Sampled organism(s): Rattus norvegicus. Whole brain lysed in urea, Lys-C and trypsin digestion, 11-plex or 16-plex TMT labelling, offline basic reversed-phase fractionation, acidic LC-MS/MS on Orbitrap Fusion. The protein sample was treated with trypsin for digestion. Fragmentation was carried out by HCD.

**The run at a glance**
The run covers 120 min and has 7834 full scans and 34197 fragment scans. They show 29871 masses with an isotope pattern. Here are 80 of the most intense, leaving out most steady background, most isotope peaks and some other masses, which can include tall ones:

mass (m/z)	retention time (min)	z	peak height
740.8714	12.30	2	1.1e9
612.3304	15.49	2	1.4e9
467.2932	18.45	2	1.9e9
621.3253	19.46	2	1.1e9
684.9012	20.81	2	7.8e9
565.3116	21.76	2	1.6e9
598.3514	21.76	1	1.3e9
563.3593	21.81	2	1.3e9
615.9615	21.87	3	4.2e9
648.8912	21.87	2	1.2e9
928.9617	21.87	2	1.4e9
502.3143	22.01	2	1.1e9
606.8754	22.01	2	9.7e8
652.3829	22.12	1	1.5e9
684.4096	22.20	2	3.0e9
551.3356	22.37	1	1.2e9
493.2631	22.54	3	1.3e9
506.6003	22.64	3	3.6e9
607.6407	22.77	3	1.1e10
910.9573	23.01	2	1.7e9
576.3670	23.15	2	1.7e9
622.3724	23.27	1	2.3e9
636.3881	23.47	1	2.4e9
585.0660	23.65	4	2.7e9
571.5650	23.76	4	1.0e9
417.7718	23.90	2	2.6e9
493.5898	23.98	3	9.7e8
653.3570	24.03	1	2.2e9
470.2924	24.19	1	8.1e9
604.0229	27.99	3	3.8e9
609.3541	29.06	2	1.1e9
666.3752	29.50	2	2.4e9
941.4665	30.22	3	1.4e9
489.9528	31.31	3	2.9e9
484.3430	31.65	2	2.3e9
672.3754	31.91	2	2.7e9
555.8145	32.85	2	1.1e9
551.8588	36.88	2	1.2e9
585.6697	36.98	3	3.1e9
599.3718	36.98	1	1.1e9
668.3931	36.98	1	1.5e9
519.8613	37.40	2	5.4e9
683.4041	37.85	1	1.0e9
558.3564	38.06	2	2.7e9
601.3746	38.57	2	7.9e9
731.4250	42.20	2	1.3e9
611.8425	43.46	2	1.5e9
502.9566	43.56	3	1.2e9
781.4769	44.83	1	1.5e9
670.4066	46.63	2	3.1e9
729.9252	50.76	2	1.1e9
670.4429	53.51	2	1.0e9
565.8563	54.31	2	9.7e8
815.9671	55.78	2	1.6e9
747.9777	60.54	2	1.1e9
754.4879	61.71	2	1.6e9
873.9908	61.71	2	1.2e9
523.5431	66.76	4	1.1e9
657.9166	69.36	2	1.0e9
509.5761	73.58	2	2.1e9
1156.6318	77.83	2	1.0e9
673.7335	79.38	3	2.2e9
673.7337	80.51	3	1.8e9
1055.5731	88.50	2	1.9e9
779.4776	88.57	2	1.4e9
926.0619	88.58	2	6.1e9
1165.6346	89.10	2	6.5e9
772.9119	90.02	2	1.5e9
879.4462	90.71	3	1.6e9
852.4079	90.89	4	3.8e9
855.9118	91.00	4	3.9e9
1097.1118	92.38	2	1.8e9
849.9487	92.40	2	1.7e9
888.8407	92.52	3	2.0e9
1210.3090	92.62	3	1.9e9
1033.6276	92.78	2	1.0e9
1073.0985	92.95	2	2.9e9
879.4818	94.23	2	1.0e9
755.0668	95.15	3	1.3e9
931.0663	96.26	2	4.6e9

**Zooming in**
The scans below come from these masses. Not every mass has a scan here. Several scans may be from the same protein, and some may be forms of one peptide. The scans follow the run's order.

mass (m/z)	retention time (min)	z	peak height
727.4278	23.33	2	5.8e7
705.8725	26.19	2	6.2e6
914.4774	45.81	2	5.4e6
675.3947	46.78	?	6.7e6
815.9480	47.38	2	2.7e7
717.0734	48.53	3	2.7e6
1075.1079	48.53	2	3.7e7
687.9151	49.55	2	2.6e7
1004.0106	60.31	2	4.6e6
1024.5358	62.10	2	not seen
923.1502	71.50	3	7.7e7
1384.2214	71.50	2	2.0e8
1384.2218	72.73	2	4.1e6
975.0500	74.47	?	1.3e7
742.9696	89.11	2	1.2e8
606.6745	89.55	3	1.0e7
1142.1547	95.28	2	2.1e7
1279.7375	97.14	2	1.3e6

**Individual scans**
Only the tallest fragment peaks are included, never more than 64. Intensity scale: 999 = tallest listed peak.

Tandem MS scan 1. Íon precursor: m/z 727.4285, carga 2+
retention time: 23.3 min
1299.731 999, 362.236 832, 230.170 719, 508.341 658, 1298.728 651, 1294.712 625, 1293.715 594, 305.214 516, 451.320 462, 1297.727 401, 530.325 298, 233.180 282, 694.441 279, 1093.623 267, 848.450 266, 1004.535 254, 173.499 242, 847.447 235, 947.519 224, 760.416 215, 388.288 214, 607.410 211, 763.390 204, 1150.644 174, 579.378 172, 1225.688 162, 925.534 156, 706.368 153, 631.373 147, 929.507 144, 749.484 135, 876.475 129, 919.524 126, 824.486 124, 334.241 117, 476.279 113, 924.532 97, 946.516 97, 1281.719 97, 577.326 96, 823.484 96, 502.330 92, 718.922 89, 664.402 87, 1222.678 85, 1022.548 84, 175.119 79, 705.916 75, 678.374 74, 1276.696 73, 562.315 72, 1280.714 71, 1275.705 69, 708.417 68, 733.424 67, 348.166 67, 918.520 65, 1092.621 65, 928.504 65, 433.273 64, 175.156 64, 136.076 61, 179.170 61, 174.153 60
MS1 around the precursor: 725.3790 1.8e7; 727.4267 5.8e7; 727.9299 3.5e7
Peptide matches: {"(+304.21)-GPATESVGK(+304.21)": "very strong"}
Matched peaks: 451.320: y1, 508.341: y2, 607.410: y3, 694.441: y4, 823.484: y5, 924.532: y6, 1092.621: y8, 362.236: b1, 530.325: b3, 631.373: b4, 760.416: b5, 847.447: b6, 946.516: b7, 928.504: b7-18, 334.241: a1, 502.330: a3, 918.520: a7, 718.922: p-17^2, 305.214: intact tag

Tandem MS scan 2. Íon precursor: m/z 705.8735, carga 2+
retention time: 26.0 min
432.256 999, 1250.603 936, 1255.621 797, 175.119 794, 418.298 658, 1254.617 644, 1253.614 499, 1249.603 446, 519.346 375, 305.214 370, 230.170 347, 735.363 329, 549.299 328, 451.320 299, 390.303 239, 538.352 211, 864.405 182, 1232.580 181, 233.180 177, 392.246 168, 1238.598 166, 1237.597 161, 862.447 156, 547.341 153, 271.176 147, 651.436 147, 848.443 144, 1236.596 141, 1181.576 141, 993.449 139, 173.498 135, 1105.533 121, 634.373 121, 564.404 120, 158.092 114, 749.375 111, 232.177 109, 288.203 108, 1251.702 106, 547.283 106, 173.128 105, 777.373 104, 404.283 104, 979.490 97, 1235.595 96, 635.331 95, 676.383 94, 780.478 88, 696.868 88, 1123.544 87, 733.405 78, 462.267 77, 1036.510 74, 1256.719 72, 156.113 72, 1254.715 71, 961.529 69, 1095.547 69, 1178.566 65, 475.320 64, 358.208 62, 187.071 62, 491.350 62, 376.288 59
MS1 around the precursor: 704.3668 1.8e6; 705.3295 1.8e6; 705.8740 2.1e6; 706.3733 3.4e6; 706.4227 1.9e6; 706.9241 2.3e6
Peptide matches: {"(+304.21)-LEEGESSSLR": "very strong"}
Matched peaks: 175.119: y1, 288.203: y2, 462.267: y4, 549.299: y5, 735.363: y7, 864.405: y8, 993.449: y9, 418.298: b1, 547.341: b2, 676.383: b3, 733.405: b4, 862.447: b5, 1036.510: b7, 1123.544: b8, 158.092: y1-17, 271.176: y2-17, 358.208: y3-17, 1105.533: b8-18, 390.303: a1, 519.346: a2, 1095.547: a8, 696.868: p-18^2, 305.214: intact tag

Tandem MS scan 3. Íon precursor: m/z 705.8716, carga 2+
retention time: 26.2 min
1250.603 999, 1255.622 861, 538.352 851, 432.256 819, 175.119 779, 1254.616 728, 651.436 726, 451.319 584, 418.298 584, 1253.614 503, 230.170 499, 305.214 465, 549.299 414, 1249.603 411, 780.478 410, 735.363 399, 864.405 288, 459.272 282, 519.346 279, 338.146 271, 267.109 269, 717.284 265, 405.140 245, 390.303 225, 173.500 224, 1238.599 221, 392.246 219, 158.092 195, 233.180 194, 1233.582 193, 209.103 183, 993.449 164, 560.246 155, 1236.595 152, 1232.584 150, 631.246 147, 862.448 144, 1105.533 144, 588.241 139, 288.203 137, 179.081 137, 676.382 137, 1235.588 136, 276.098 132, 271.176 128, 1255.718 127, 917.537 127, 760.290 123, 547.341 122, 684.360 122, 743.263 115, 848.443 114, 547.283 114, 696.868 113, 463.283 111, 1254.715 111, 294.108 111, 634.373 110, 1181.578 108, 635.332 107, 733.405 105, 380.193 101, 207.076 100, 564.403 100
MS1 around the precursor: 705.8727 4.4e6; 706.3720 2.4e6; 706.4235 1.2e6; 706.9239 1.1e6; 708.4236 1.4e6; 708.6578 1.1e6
The same precursor as scan 2 and at about the same time. The peaks in common include scan 2's b4, b5, y1, y2, y5, y7, y8 and y9.
Peptide matches: {"(+304.21)-LEEGESSSLR": "very strong"}
Matched peaks: 175.119: y1, 288.203: y2, 549.299: y5, 735.363: y7, 864.405: y8, 993.449: y9, 418.298: b1, 547.341: b2, 676.382: b3, 733.405: b4, 862.448: b5, 158.092: y1-17, 271.176: y2-17, 1105.533: b8-18, 390.303: a1, 519.346: a2, 696.868: p-18^2, 305.214: intact tag

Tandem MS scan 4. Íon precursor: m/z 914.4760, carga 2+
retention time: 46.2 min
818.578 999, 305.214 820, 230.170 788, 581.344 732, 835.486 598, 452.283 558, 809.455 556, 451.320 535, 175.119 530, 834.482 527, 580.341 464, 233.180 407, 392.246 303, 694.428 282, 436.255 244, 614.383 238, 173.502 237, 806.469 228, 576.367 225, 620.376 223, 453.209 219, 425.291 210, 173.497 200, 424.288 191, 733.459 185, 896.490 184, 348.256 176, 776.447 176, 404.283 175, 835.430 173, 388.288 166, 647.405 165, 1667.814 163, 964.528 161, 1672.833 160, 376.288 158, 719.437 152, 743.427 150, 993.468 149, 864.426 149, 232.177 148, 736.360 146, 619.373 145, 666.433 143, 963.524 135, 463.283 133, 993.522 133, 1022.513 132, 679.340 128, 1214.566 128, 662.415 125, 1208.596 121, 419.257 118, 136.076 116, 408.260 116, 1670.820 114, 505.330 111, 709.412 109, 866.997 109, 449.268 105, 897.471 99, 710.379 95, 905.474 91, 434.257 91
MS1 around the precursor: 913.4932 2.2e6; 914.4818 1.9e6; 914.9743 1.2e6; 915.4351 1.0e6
Peptide matches: {"(+304.21)-MNEGVSYEYK(+304.21)": "strong"}
Matched peaks: 451.320: y1, 614.383: y2, 743.427: y3, 993.522: y5, 436.255: b1, 679.340: b3, 736.360: b4, 835.430: b5, 1214.566: b8, 408.260: a1, 905.474: p-18^2, 136.076: immonium Y, 305.214: intact tag
Another precursor seems to contribute: (+304.21)-SLDEDEPPPSPLAR, 2+, precursor 913.98. Ions: 175.119: y1, 505.330: b2, 834.482: y8, 864.426: b5, 963.524: y9, 993.468: b6

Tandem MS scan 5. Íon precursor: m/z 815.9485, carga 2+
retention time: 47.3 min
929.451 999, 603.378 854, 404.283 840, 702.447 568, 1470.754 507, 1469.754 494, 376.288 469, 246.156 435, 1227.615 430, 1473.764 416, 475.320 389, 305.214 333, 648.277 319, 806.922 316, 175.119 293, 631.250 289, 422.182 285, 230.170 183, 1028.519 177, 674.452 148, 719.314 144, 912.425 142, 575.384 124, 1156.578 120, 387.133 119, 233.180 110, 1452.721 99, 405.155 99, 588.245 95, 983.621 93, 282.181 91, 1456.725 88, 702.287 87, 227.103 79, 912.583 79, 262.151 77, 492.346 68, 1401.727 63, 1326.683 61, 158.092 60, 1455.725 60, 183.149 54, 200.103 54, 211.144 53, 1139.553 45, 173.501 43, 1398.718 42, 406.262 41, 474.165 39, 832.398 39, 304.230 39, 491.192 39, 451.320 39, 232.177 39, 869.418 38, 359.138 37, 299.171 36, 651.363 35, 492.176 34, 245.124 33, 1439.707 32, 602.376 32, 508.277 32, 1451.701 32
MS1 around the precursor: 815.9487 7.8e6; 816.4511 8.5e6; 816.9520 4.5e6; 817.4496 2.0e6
Peptide matches: {"(+304.21)-VAQVPLAPEC(+57.02)SR": "very strong"}
Matched peaks: 175.119: y1, 262.151: y2, 422.182: y3, 648.277: y5, 719.314: y6, 832.398: y7, 929.451: y8, 1028.519: y9, 1156.578: y10, 1227.615: y11, 404.283: b1, 475.320: b2, 603.378: b3, 702.447: b4, 912.583: b6, 983.621: b7, 158.092: y1-17, 245.124: y2-17, 405.155: y3-17, 631.250: y5-17, 702.287: y6-17, 912.425: y8-17, 1139.553: y10-17, 376.288: a1, 575.384: a3, 674.452: a4, 183.149: internal PL-28, 200.103: internal AQ, 211.144: internal PL, 227.103: internal PE, 282.181: internal PLA, 299.171: internal AQV, 387.133: internal PEC(+57.02), 474.165: internal PEC(+57.02)S, 508.277: internal PLAPE, 305.214: intact tag

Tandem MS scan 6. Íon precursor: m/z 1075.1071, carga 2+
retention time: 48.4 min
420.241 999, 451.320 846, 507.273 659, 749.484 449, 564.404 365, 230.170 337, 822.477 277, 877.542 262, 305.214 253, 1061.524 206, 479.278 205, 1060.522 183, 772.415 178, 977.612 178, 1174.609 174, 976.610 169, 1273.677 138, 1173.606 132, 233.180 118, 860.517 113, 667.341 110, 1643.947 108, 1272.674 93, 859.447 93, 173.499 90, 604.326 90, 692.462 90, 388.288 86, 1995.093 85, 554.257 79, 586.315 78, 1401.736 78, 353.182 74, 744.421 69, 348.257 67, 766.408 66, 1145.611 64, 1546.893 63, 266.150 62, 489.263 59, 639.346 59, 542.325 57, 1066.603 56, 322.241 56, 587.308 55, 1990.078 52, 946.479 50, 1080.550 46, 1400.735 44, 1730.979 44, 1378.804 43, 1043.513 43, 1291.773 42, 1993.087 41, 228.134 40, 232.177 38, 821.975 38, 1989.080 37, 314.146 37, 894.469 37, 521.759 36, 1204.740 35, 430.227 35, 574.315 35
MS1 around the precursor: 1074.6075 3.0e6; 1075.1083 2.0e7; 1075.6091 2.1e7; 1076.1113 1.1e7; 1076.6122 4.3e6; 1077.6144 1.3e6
Peptide matches: {"(+304.21)-DSPPASSNIVQGQIK(+304.21)": "very strong"}
Matched peaks: 451.320: y1, 564.404: y2, 692.462: y3, 749.484: y4, 877.542: y5, 976.610: y6, 821.975: y13^2, 420.241: b1, 507.273: b2, 604.326: b3, 772.415: b5, 859.447: b6, 946.479: b7, 1060.522: b8, 1173.606: b9, 1272.674: b10, 1400.735: b11, 860.517: y5-17, 489.263: b2-18, 586.315: b3-18, 479.278: a2, 744.421: a5, 1145.611: a9, 1066.603: p-17^2, 228.134: internal NI, 266.150: internal PPA, 314.146: internal QGQ, 353.182: internal SPPA, 554.257: internal PPASSN, 305.214: intact tag, 977.612: y6+i, 1061.524: b8+i, 1174.609: b9+i, 1273.677: b10+i

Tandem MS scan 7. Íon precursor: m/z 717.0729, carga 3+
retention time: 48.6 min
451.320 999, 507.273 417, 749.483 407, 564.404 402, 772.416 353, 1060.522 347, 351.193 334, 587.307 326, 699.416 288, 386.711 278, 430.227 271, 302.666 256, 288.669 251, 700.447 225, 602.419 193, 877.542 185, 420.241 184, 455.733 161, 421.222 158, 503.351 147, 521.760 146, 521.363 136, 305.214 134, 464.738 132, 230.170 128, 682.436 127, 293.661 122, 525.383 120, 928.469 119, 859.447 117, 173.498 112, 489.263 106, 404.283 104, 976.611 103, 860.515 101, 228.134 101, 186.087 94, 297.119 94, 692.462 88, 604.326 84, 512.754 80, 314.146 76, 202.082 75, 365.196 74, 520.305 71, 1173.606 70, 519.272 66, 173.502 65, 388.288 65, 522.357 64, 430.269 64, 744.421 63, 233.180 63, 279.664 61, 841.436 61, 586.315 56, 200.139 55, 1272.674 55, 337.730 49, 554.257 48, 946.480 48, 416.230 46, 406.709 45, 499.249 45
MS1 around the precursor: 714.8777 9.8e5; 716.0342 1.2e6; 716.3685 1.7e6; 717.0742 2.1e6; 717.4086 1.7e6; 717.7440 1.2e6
Same neutral mass as scan 6, in a different charge state and at about the same time. The peaks in common include that scan's b9, b10, y1, y2, y3, y4, y5 and y6.
Peptide matches: {"(+304.21)-DSPPASSNIVQGQIK(+304.21)": "very strong"}
Matched peaks: 451.320: y1, 564.404: y2, 692.462: y3, 749.483: y4, 877.542: y5, 976.611: y6, 420.241: b1, 507.273: b2, 604.326: b3, 772.416: b5, 859.447: b6, 946.480: b7, 1060.522: b8, 1173.606: b9, 1272.674: b10, 860.515: y5-17, 489.263: b2-18, 586.315: b3-18, 841.436: b6-18, 928.469: b7-18, 744.421: a5, 186.087: internal QG, 200.139: internal NI-28, 202.082: internal SN, 228.134: internal NI, 314.146: internal QGQ, 554.257: internal PPASSN, 305.214: intact tag

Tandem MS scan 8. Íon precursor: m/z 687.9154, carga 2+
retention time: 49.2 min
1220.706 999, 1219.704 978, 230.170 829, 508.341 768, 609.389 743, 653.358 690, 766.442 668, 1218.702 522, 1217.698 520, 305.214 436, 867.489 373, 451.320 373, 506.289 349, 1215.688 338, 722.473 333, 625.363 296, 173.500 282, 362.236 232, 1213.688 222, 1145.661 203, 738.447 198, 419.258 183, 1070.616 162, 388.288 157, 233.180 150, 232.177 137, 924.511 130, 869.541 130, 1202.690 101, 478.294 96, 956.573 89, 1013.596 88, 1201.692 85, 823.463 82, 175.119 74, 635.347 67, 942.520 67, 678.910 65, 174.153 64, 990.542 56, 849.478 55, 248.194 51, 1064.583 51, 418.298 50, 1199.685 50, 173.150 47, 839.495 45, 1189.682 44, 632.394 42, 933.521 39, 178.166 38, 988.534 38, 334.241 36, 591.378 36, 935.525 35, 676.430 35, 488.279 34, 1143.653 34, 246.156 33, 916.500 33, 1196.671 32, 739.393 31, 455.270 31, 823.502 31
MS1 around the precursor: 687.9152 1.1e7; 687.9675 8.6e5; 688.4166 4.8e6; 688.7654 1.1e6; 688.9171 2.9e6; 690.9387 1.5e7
Peptide matches: {"(+304.21)-GGSFLTGK(+304.21)": "very strong"}
Matched peaks: 451.320: y1, 508.341: y2, 609.389: y3, 722.473: y4, 869.541: y5, 956.573: y6, 1013.596: y7, 362.236: b1, 419.258: b2, 506.289: b3, 653.358: b4, 766.442: b5, 867.489: b6, 924.511: b7, 591.378: y3-18, 488.279: b3-18, 635.347: b4-18, 849.478: b6-18, 334.241: a1, 478.294: a3, 625.363: a4, 738.447: a5, 839.495: a6, 678.910: p-18^2, 305.214: intact tag

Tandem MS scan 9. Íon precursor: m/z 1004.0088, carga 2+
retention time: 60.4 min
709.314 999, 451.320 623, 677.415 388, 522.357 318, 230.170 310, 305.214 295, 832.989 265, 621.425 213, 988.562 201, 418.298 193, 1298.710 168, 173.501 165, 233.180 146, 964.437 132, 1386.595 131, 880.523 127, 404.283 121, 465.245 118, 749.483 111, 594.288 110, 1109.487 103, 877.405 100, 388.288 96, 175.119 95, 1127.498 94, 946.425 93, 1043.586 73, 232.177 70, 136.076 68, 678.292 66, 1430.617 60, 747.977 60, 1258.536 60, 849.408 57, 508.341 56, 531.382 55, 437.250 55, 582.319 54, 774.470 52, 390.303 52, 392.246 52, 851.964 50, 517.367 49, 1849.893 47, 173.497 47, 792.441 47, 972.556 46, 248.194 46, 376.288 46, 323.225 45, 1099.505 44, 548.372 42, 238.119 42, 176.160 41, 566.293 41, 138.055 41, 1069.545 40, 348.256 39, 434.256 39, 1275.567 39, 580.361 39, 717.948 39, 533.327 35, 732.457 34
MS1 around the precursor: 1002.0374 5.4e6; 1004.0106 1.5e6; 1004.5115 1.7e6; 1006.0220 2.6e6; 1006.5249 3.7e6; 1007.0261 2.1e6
Peptide matches: {"(+304.21)-C(+57.02)EDPASYMQVAK(+304.21)": "very strong"}
Matched peaks: 451.320: y1, 522.357: y2, 621.425: y3, 749.483: y4, 880.523: y5, 1043.586: y6, 1298.710: y9, 465.245: b1, 594.288: b2, 709.314: b3, 877.405: b5, 964.437: b6, 1127.498: b7, 1258.536: b8, 1386.595: b9, 732.457: y4-17, 946.425: b6-18, 1109.487: b7-18, 437.250: a1, 566.293: a2, 849.408: a5, 1099.505: a7, 678.292: internal PASYMQ, 136.076: immonium Y, 305.214: intact tag

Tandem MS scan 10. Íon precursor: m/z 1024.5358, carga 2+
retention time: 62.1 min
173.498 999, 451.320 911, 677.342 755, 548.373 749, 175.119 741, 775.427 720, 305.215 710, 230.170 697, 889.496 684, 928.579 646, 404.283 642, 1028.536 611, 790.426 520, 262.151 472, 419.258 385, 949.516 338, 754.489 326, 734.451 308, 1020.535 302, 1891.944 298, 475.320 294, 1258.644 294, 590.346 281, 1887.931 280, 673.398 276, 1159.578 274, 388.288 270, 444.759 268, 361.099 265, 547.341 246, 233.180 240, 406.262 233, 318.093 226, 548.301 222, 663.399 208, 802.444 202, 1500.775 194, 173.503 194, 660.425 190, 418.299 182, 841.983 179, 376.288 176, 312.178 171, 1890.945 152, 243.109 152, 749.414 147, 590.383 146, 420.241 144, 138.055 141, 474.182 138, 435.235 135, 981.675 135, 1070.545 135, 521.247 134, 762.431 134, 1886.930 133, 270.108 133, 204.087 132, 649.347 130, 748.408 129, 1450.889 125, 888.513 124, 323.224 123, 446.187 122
Peptide matches: {"(+304.21)-NEEIVMPEEQTGLVR": "very strong"}
Matched peaks: 175.119: y1, 673.398: y6, 802.444: y7, 1028.536: y9, 1159.578: y10, 1258.644: y11, 1500.775: y13, 419.258: b1, 548.301: b2, 677.342: b3, 790.426: b4, 889.496: b5, 1020.535: b6, 649.347: a3, 762.431: a4, 305.215: intact tag

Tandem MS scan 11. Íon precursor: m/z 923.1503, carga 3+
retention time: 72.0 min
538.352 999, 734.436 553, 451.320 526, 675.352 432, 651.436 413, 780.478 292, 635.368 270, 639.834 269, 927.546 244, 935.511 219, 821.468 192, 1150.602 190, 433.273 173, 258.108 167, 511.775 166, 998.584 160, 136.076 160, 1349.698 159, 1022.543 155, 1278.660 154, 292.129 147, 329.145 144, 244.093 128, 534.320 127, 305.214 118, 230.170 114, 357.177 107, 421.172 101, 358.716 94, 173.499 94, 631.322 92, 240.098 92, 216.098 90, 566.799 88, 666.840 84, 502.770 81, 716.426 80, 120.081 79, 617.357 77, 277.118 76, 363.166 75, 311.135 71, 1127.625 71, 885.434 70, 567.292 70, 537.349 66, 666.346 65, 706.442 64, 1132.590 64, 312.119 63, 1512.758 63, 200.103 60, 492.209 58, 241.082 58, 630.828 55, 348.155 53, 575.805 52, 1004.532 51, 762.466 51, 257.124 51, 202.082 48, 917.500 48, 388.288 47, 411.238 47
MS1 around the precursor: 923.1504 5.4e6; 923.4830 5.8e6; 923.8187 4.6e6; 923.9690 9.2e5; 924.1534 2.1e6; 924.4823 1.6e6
Peptide matches: {"(+304.21)-QTTVSNSQQAYQEAFEISK(+304.21)": "very strong"}
Matched peaks: 451.320: y1, 538.352: y2, 651.436: y3, 780.478: y4, 927.546: y5, 998.584: y6, 1127.625: y7, 433.273: b1, 534.320: b2, 635.368: b3, 734.436: b4, 821.468: b5, 935.511: b6, 1022.543: b7, 1150.602: b8, 1278.660: b9, 1349.698: b10, 1512.758: b11, 762.466: y4-18, 617.357: b3-18, 716.426: b4-18, 917.500: b6-18, 1004.532: b7-18, 1132.590: b8-18, 706.442: a4, 200.103: internal QA, 202.082: internal SN, 216.098: internal SQ, 240.098: internal QE-18, 257.124: internal QQ, 258.108: internal QE, 277.118: internal FE, 292.129: internal YQ, 311.135: internal QEA-18, 329.145: internal QEA, 348.155: internal EAF, 363.166: internal QAY, 421.172: internal YQE, 492.209: internal AYQE, 120.081: immonium F, 136.076: immonium Y, 305.214: intact tag

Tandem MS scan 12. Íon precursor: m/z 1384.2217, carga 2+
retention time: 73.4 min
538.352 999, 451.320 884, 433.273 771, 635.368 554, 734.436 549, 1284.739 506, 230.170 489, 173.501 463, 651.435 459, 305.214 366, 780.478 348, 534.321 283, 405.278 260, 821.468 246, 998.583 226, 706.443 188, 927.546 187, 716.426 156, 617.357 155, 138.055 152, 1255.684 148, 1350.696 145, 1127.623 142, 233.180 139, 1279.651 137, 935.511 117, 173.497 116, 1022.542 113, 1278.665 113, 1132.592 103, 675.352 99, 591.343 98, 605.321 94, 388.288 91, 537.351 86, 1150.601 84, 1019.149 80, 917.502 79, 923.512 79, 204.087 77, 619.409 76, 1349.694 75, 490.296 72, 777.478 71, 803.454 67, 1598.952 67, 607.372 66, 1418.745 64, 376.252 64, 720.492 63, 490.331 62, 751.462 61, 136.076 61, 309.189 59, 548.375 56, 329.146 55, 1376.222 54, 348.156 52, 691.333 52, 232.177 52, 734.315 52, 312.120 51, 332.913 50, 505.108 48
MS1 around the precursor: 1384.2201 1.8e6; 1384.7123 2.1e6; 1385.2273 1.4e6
The same neutral mass as scan 11, in a different charge state. Shared peaks include scan 11's b10, y1, y2, y3, y4, y5, y6 and y7.
Peptide matches: {"(+304.21)-QTTVSNSQQAYQEAFEISK(+304.21)": "very strong"}
Matched peaks: 451.320: y1, 538.352: y2, 651.435: y3, 780.478: y4, 927.546: y5, 998.583: y6, 1127.623: y7, 1255.684: y8, 1418.745: y9, 433.273: b1, 534.321: b2, 635.368: b3, 734.436: b4, 821.468: b5, 935.511: b6, 1022.542: b7, 1150.601: b8, 1278.665: b9, 1349.694: b10, 617.357: b3-18, 716.426: b4-18, 803.454: b5-18, 917.502: b6-18, 1132.592: b8-18, 405.278: a1, 607.372: a3, 706.443: a4, 329.146: internal QEA, 348.156: internal EAF, 136.076: immonium Y, 305.214: intact tag

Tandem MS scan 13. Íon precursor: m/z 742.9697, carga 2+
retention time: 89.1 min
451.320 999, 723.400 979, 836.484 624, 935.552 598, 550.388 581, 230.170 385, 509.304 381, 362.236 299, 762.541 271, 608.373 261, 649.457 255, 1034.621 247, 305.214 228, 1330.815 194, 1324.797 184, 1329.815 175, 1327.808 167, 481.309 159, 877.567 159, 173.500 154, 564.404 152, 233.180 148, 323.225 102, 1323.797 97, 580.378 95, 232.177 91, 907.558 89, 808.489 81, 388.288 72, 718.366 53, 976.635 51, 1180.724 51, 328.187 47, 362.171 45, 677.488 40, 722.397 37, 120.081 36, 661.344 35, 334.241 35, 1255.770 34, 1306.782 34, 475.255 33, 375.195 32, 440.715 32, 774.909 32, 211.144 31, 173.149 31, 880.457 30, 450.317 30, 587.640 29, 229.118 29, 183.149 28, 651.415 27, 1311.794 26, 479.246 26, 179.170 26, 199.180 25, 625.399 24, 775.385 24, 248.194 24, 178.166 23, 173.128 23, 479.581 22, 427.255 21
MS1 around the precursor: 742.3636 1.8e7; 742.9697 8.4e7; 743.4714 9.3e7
Peptide matches: {"(+304.21)-GFVDLVVK(+304.21)": "very strong"}
Matched peaks: 451.320: y1, 550.388: y2, 649.457: y3, 762.541: y4, 877.567: y5, 976.635: y6, 362.236: b1, 509.304: b2, 608.373: b3, 723.400: b4, 836.484: b5, 935.552: b6, 1034.621: b7, 334.241: a1, 481.309: a2, 580.378: a3, 808.489: a5, 907.558: a6, 229.118: internal DL, 328.187: internal VDL, 362.171: internal FVD, 427.255: internal VDLV, 475.255: internal FVDL, 120.081: immonium F, 305.214: intact tag

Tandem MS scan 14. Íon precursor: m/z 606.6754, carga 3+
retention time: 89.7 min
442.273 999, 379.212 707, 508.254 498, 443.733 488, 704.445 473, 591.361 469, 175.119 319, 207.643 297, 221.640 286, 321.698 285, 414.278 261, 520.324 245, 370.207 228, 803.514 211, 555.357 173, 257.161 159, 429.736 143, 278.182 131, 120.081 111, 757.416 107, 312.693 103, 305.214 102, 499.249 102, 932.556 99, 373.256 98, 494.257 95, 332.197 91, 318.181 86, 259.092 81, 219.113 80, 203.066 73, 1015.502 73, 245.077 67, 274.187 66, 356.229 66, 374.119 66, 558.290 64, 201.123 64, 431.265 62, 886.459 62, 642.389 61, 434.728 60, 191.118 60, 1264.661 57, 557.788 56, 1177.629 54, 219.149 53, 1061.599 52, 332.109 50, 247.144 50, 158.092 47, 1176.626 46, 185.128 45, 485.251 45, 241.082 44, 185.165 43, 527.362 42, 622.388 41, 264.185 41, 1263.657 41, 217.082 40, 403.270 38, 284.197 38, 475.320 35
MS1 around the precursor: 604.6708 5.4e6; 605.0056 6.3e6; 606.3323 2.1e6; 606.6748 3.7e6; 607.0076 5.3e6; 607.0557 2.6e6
Peptide matches: {"(+304.21)-HLSDEEVLAFVVR": "very strong"}
Matched peaks: 175.119: y1, 274.187: y2, 373.256: y3, 520.324: y4, 591.361: y5, 704.445: y6, 803.514: y7, 932.556: y8, 1061.599: y9, 1176.626: y10, 1263.657: y11, 442.273: b1, 221.640: b1^2, 555.357: b2, 278.182: b2^2, 642.389: b3, 321.698: b3^2, 757.416: b4, 379.212: b4^2, 886.459: b5, 443.733: b5^2, 1015.502: b6, 508.254: b6^2, 557.788: b7^2, 158.092: y1-17, 257.161: y2-17, 356.229: y3-17, 312.693: b3-18^2, 370.207: b4-18^2, 434.728: b5-18^2, 499.249: b6-18^2, 414.278: a1, 527.362: a2, 185.128: internal LA, 191.118: internal AF-28, 201.123: internal LS, 203.066: internal SD, 217.082: internal DE-28, 219.113: internal AF, 219.149: internal FV-28, 241.082: internal EE-18, 245.077: internal DE, 247.144: internal FV, 259.092: internal EE, 284.197: internal VLA, 318.181: internal AFV, 332.109: internal SDE, 332.197: internal LAF, 374.119: internal DEE, 431.265: internal VLAF, 120.081: immonium F, 305.214: intact tag, 558.290: b7^2+i, 1177.629: y10+i, 1264.661: y11+i

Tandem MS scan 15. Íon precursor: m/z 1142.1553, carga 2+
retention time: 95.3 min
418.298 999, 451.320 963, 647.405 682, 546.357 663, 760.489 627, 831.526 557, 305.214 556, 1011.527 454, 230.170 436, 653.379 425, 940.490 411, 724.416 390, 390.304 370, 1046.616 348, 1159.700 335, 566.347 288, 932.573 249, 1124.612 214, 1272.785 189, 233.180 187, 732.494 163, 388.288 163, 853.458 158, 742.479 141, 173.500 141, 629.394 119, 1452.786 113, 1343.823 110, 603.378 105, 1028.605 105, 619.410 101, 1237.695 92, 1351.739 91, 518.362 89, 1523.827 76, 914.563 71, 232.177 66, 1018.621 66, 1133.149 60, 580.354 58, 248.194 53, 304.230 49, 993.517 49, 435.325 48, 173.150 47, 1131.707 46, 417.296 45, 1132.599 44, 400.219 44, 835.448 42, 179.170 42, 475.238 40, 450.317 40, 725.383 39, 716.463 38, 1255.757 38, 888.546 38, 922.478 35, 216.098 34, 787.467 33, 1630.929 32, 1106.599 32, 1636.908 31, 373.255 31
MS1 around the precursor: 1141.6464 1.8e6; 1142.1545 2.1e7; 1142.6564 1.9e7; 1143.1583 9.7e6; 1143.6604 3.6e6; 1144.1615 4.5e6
Peptide matches: {"(+304.21)-LQTLATNLLASEASDK(+304.21)": "very strong"}
Matched peaks: 451.320: y1, 566.347: y2, 653.379: y3, 724.416: y4, 853.458: y5, 940.490: y6, 1011.527: y7, 1124.612: y8, 1237.695: y9, 1351.739: y10, 1452.786: y11, 1523.827: y12, 1636.908: y13, 418.298: b1, 546.357: b2, 647.405: b3, 760.489: b4, 831.526: b5, 932.573: b6, 1046.616: b7, 1159.700: b8, 1272.785: b9, 1343.823: b10, 1630.929: b13, 835.448: y5-18, 922.478: y6-18, 993.517: y7-18, 1106.599: y8-18, 629.394: b3-18, 742.479: b4-18, 914.563: b6-18, 1028.605: b7-18, 1255.757: b9-17, 390.304: a1, 518.362: a2, 619.410: a3, 732.494: a4, 1018.621: a7, 1131.707: a8, 1133.149: p-18^2, 216.098: internal TN, 400.219: internal LATN, 305.214: intact tag

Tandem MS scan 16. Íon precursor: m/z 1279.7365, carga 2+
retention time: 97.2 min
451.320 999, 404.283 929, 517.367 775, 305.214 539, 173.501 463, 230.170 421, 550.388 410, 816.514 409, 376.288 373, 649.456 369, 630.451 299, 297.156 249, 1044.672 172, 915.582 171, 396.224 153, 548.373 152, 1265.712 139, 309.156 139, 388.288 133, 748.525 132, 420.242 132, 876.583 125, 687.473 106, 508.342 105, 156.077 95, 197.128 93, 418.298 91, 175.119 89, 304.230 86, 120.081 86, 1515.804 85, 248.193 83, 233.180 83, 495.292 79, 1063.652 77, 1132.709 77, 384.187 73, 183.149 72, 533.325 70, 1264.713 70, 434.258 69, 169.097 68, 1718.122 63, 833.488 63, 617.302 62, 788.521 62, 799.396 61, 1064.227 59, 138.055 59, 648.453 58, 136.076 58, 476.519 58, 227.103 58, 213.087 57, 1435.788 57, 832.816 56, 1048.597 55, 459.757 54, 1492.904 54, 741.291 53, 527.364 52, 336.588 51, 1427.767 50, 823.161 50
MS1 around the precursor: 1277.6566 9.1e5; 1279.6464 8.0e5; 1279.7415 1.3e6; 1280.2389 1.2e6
Peptide matches: {"(+304.21)-VILGEVFSDYSPAQVVVK(+304.21)": "very strong"}
Matched peaks: 451.320: y1, 550.388: y2, 649.456: y3, 748.525: y4, 876.583: y5, 1044.672: y7, 404.283: b1, 517.367: b2, 630.451: b3, 687.473: b4, 816.514: b5, 915.582: b6, 1264.713: b9, 1427.767: b10, 376.288: a1, 788.521: a5, 169.097: internal PA, 297.156: internal PAQ, 384.187: internal SPAQ, 396.224: internal PAQV, 495.292: internal PAQVV, 120.081: immonium F, 136.076: immonium Y, 305.214: intact tag

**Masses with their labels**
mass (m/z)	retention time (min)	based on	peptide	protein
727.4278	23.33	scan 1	(+304.21)-GPATESVGK(+304.21)	Wdr7
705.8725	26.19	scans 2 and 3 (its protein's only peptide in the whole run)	(+304.21)-LEEGESSSLR	Cog3 (rests on one peptide)
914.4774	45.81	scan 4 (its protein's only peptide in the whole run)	(+304.21)-MNEGVSYEYK(+304.21)	Sipa1l1 (rests on one peptide)
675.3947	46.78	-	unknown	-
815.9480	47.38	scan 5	(+304.21)-VAQVPLAPEC(+57.02)SR	Gpc1
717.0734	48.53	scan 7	(+304.21)-DSPPASSNIVQGQIK(+304.21)	Wdr7
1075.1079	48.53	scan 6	(+304.21)-DSPPASSNIVQGQIK(+304.21)	Wdr7
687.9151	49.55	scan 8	(+304.21)-GGSFLTGK(+304.21)	Wdr7
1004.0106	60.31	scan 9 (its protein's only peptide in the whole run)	(+304.21)-C(+57.02)EDPASYMQVAK(+304.21)	Slc30a1 (rests on one peptide)
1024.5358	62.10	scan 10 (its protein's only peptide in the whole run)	(+304.21)-NEEIVMPEEQTGLVR	Gbf1 (rests on one peptide)
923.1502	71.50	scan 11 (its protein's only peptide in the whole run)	(+304.21)-QTTVSNSQQAYQEAFEISK(+304.21)	Ywhab (rests on one peptide)
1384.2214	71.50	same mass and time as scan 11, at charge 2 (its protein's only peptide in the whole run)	(+304.21)-QTTVSNSQQAYQEAFEISK(+304.21)	Ywhab (rests on one peptide)
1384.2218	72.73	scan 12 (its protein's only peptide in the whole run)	(+304.21)-QTTVSNSQQAYQEAFEISK(+304.21)	Ywhab (rests on one peptide)
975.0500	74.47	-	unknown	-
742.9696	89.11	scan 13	(+304.21)-GFVDLVVK(+304.21)	Cyb5r3
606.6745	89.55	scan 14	(+304.21)-HLSDEEVLAFVVR	Lmtk3
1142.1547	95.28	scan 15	(+304.21)-LQTLATNLLASEASDK(+304.21)	Wdr7
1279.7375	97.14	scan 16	(+304.21)-VILGEVFSDYSPAQVVVK(+304.21)	Lmtk3

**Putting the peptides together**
- Scans 1, 6, 7, 8 and 15: 4 peptides of WD repeat-containing protein 7 (Wdr7, Q9ERH3). These scans cover residues 648-663, 730-737, 869-877 and 934-948 of its 1488 residues.
- Scans 14 and 16: 2 peptides of non-specific serine/threonine protein kinase (Lmtk3, F1LSB5). These scans cover residues 173-190 and 379-391 of its 1450 residues.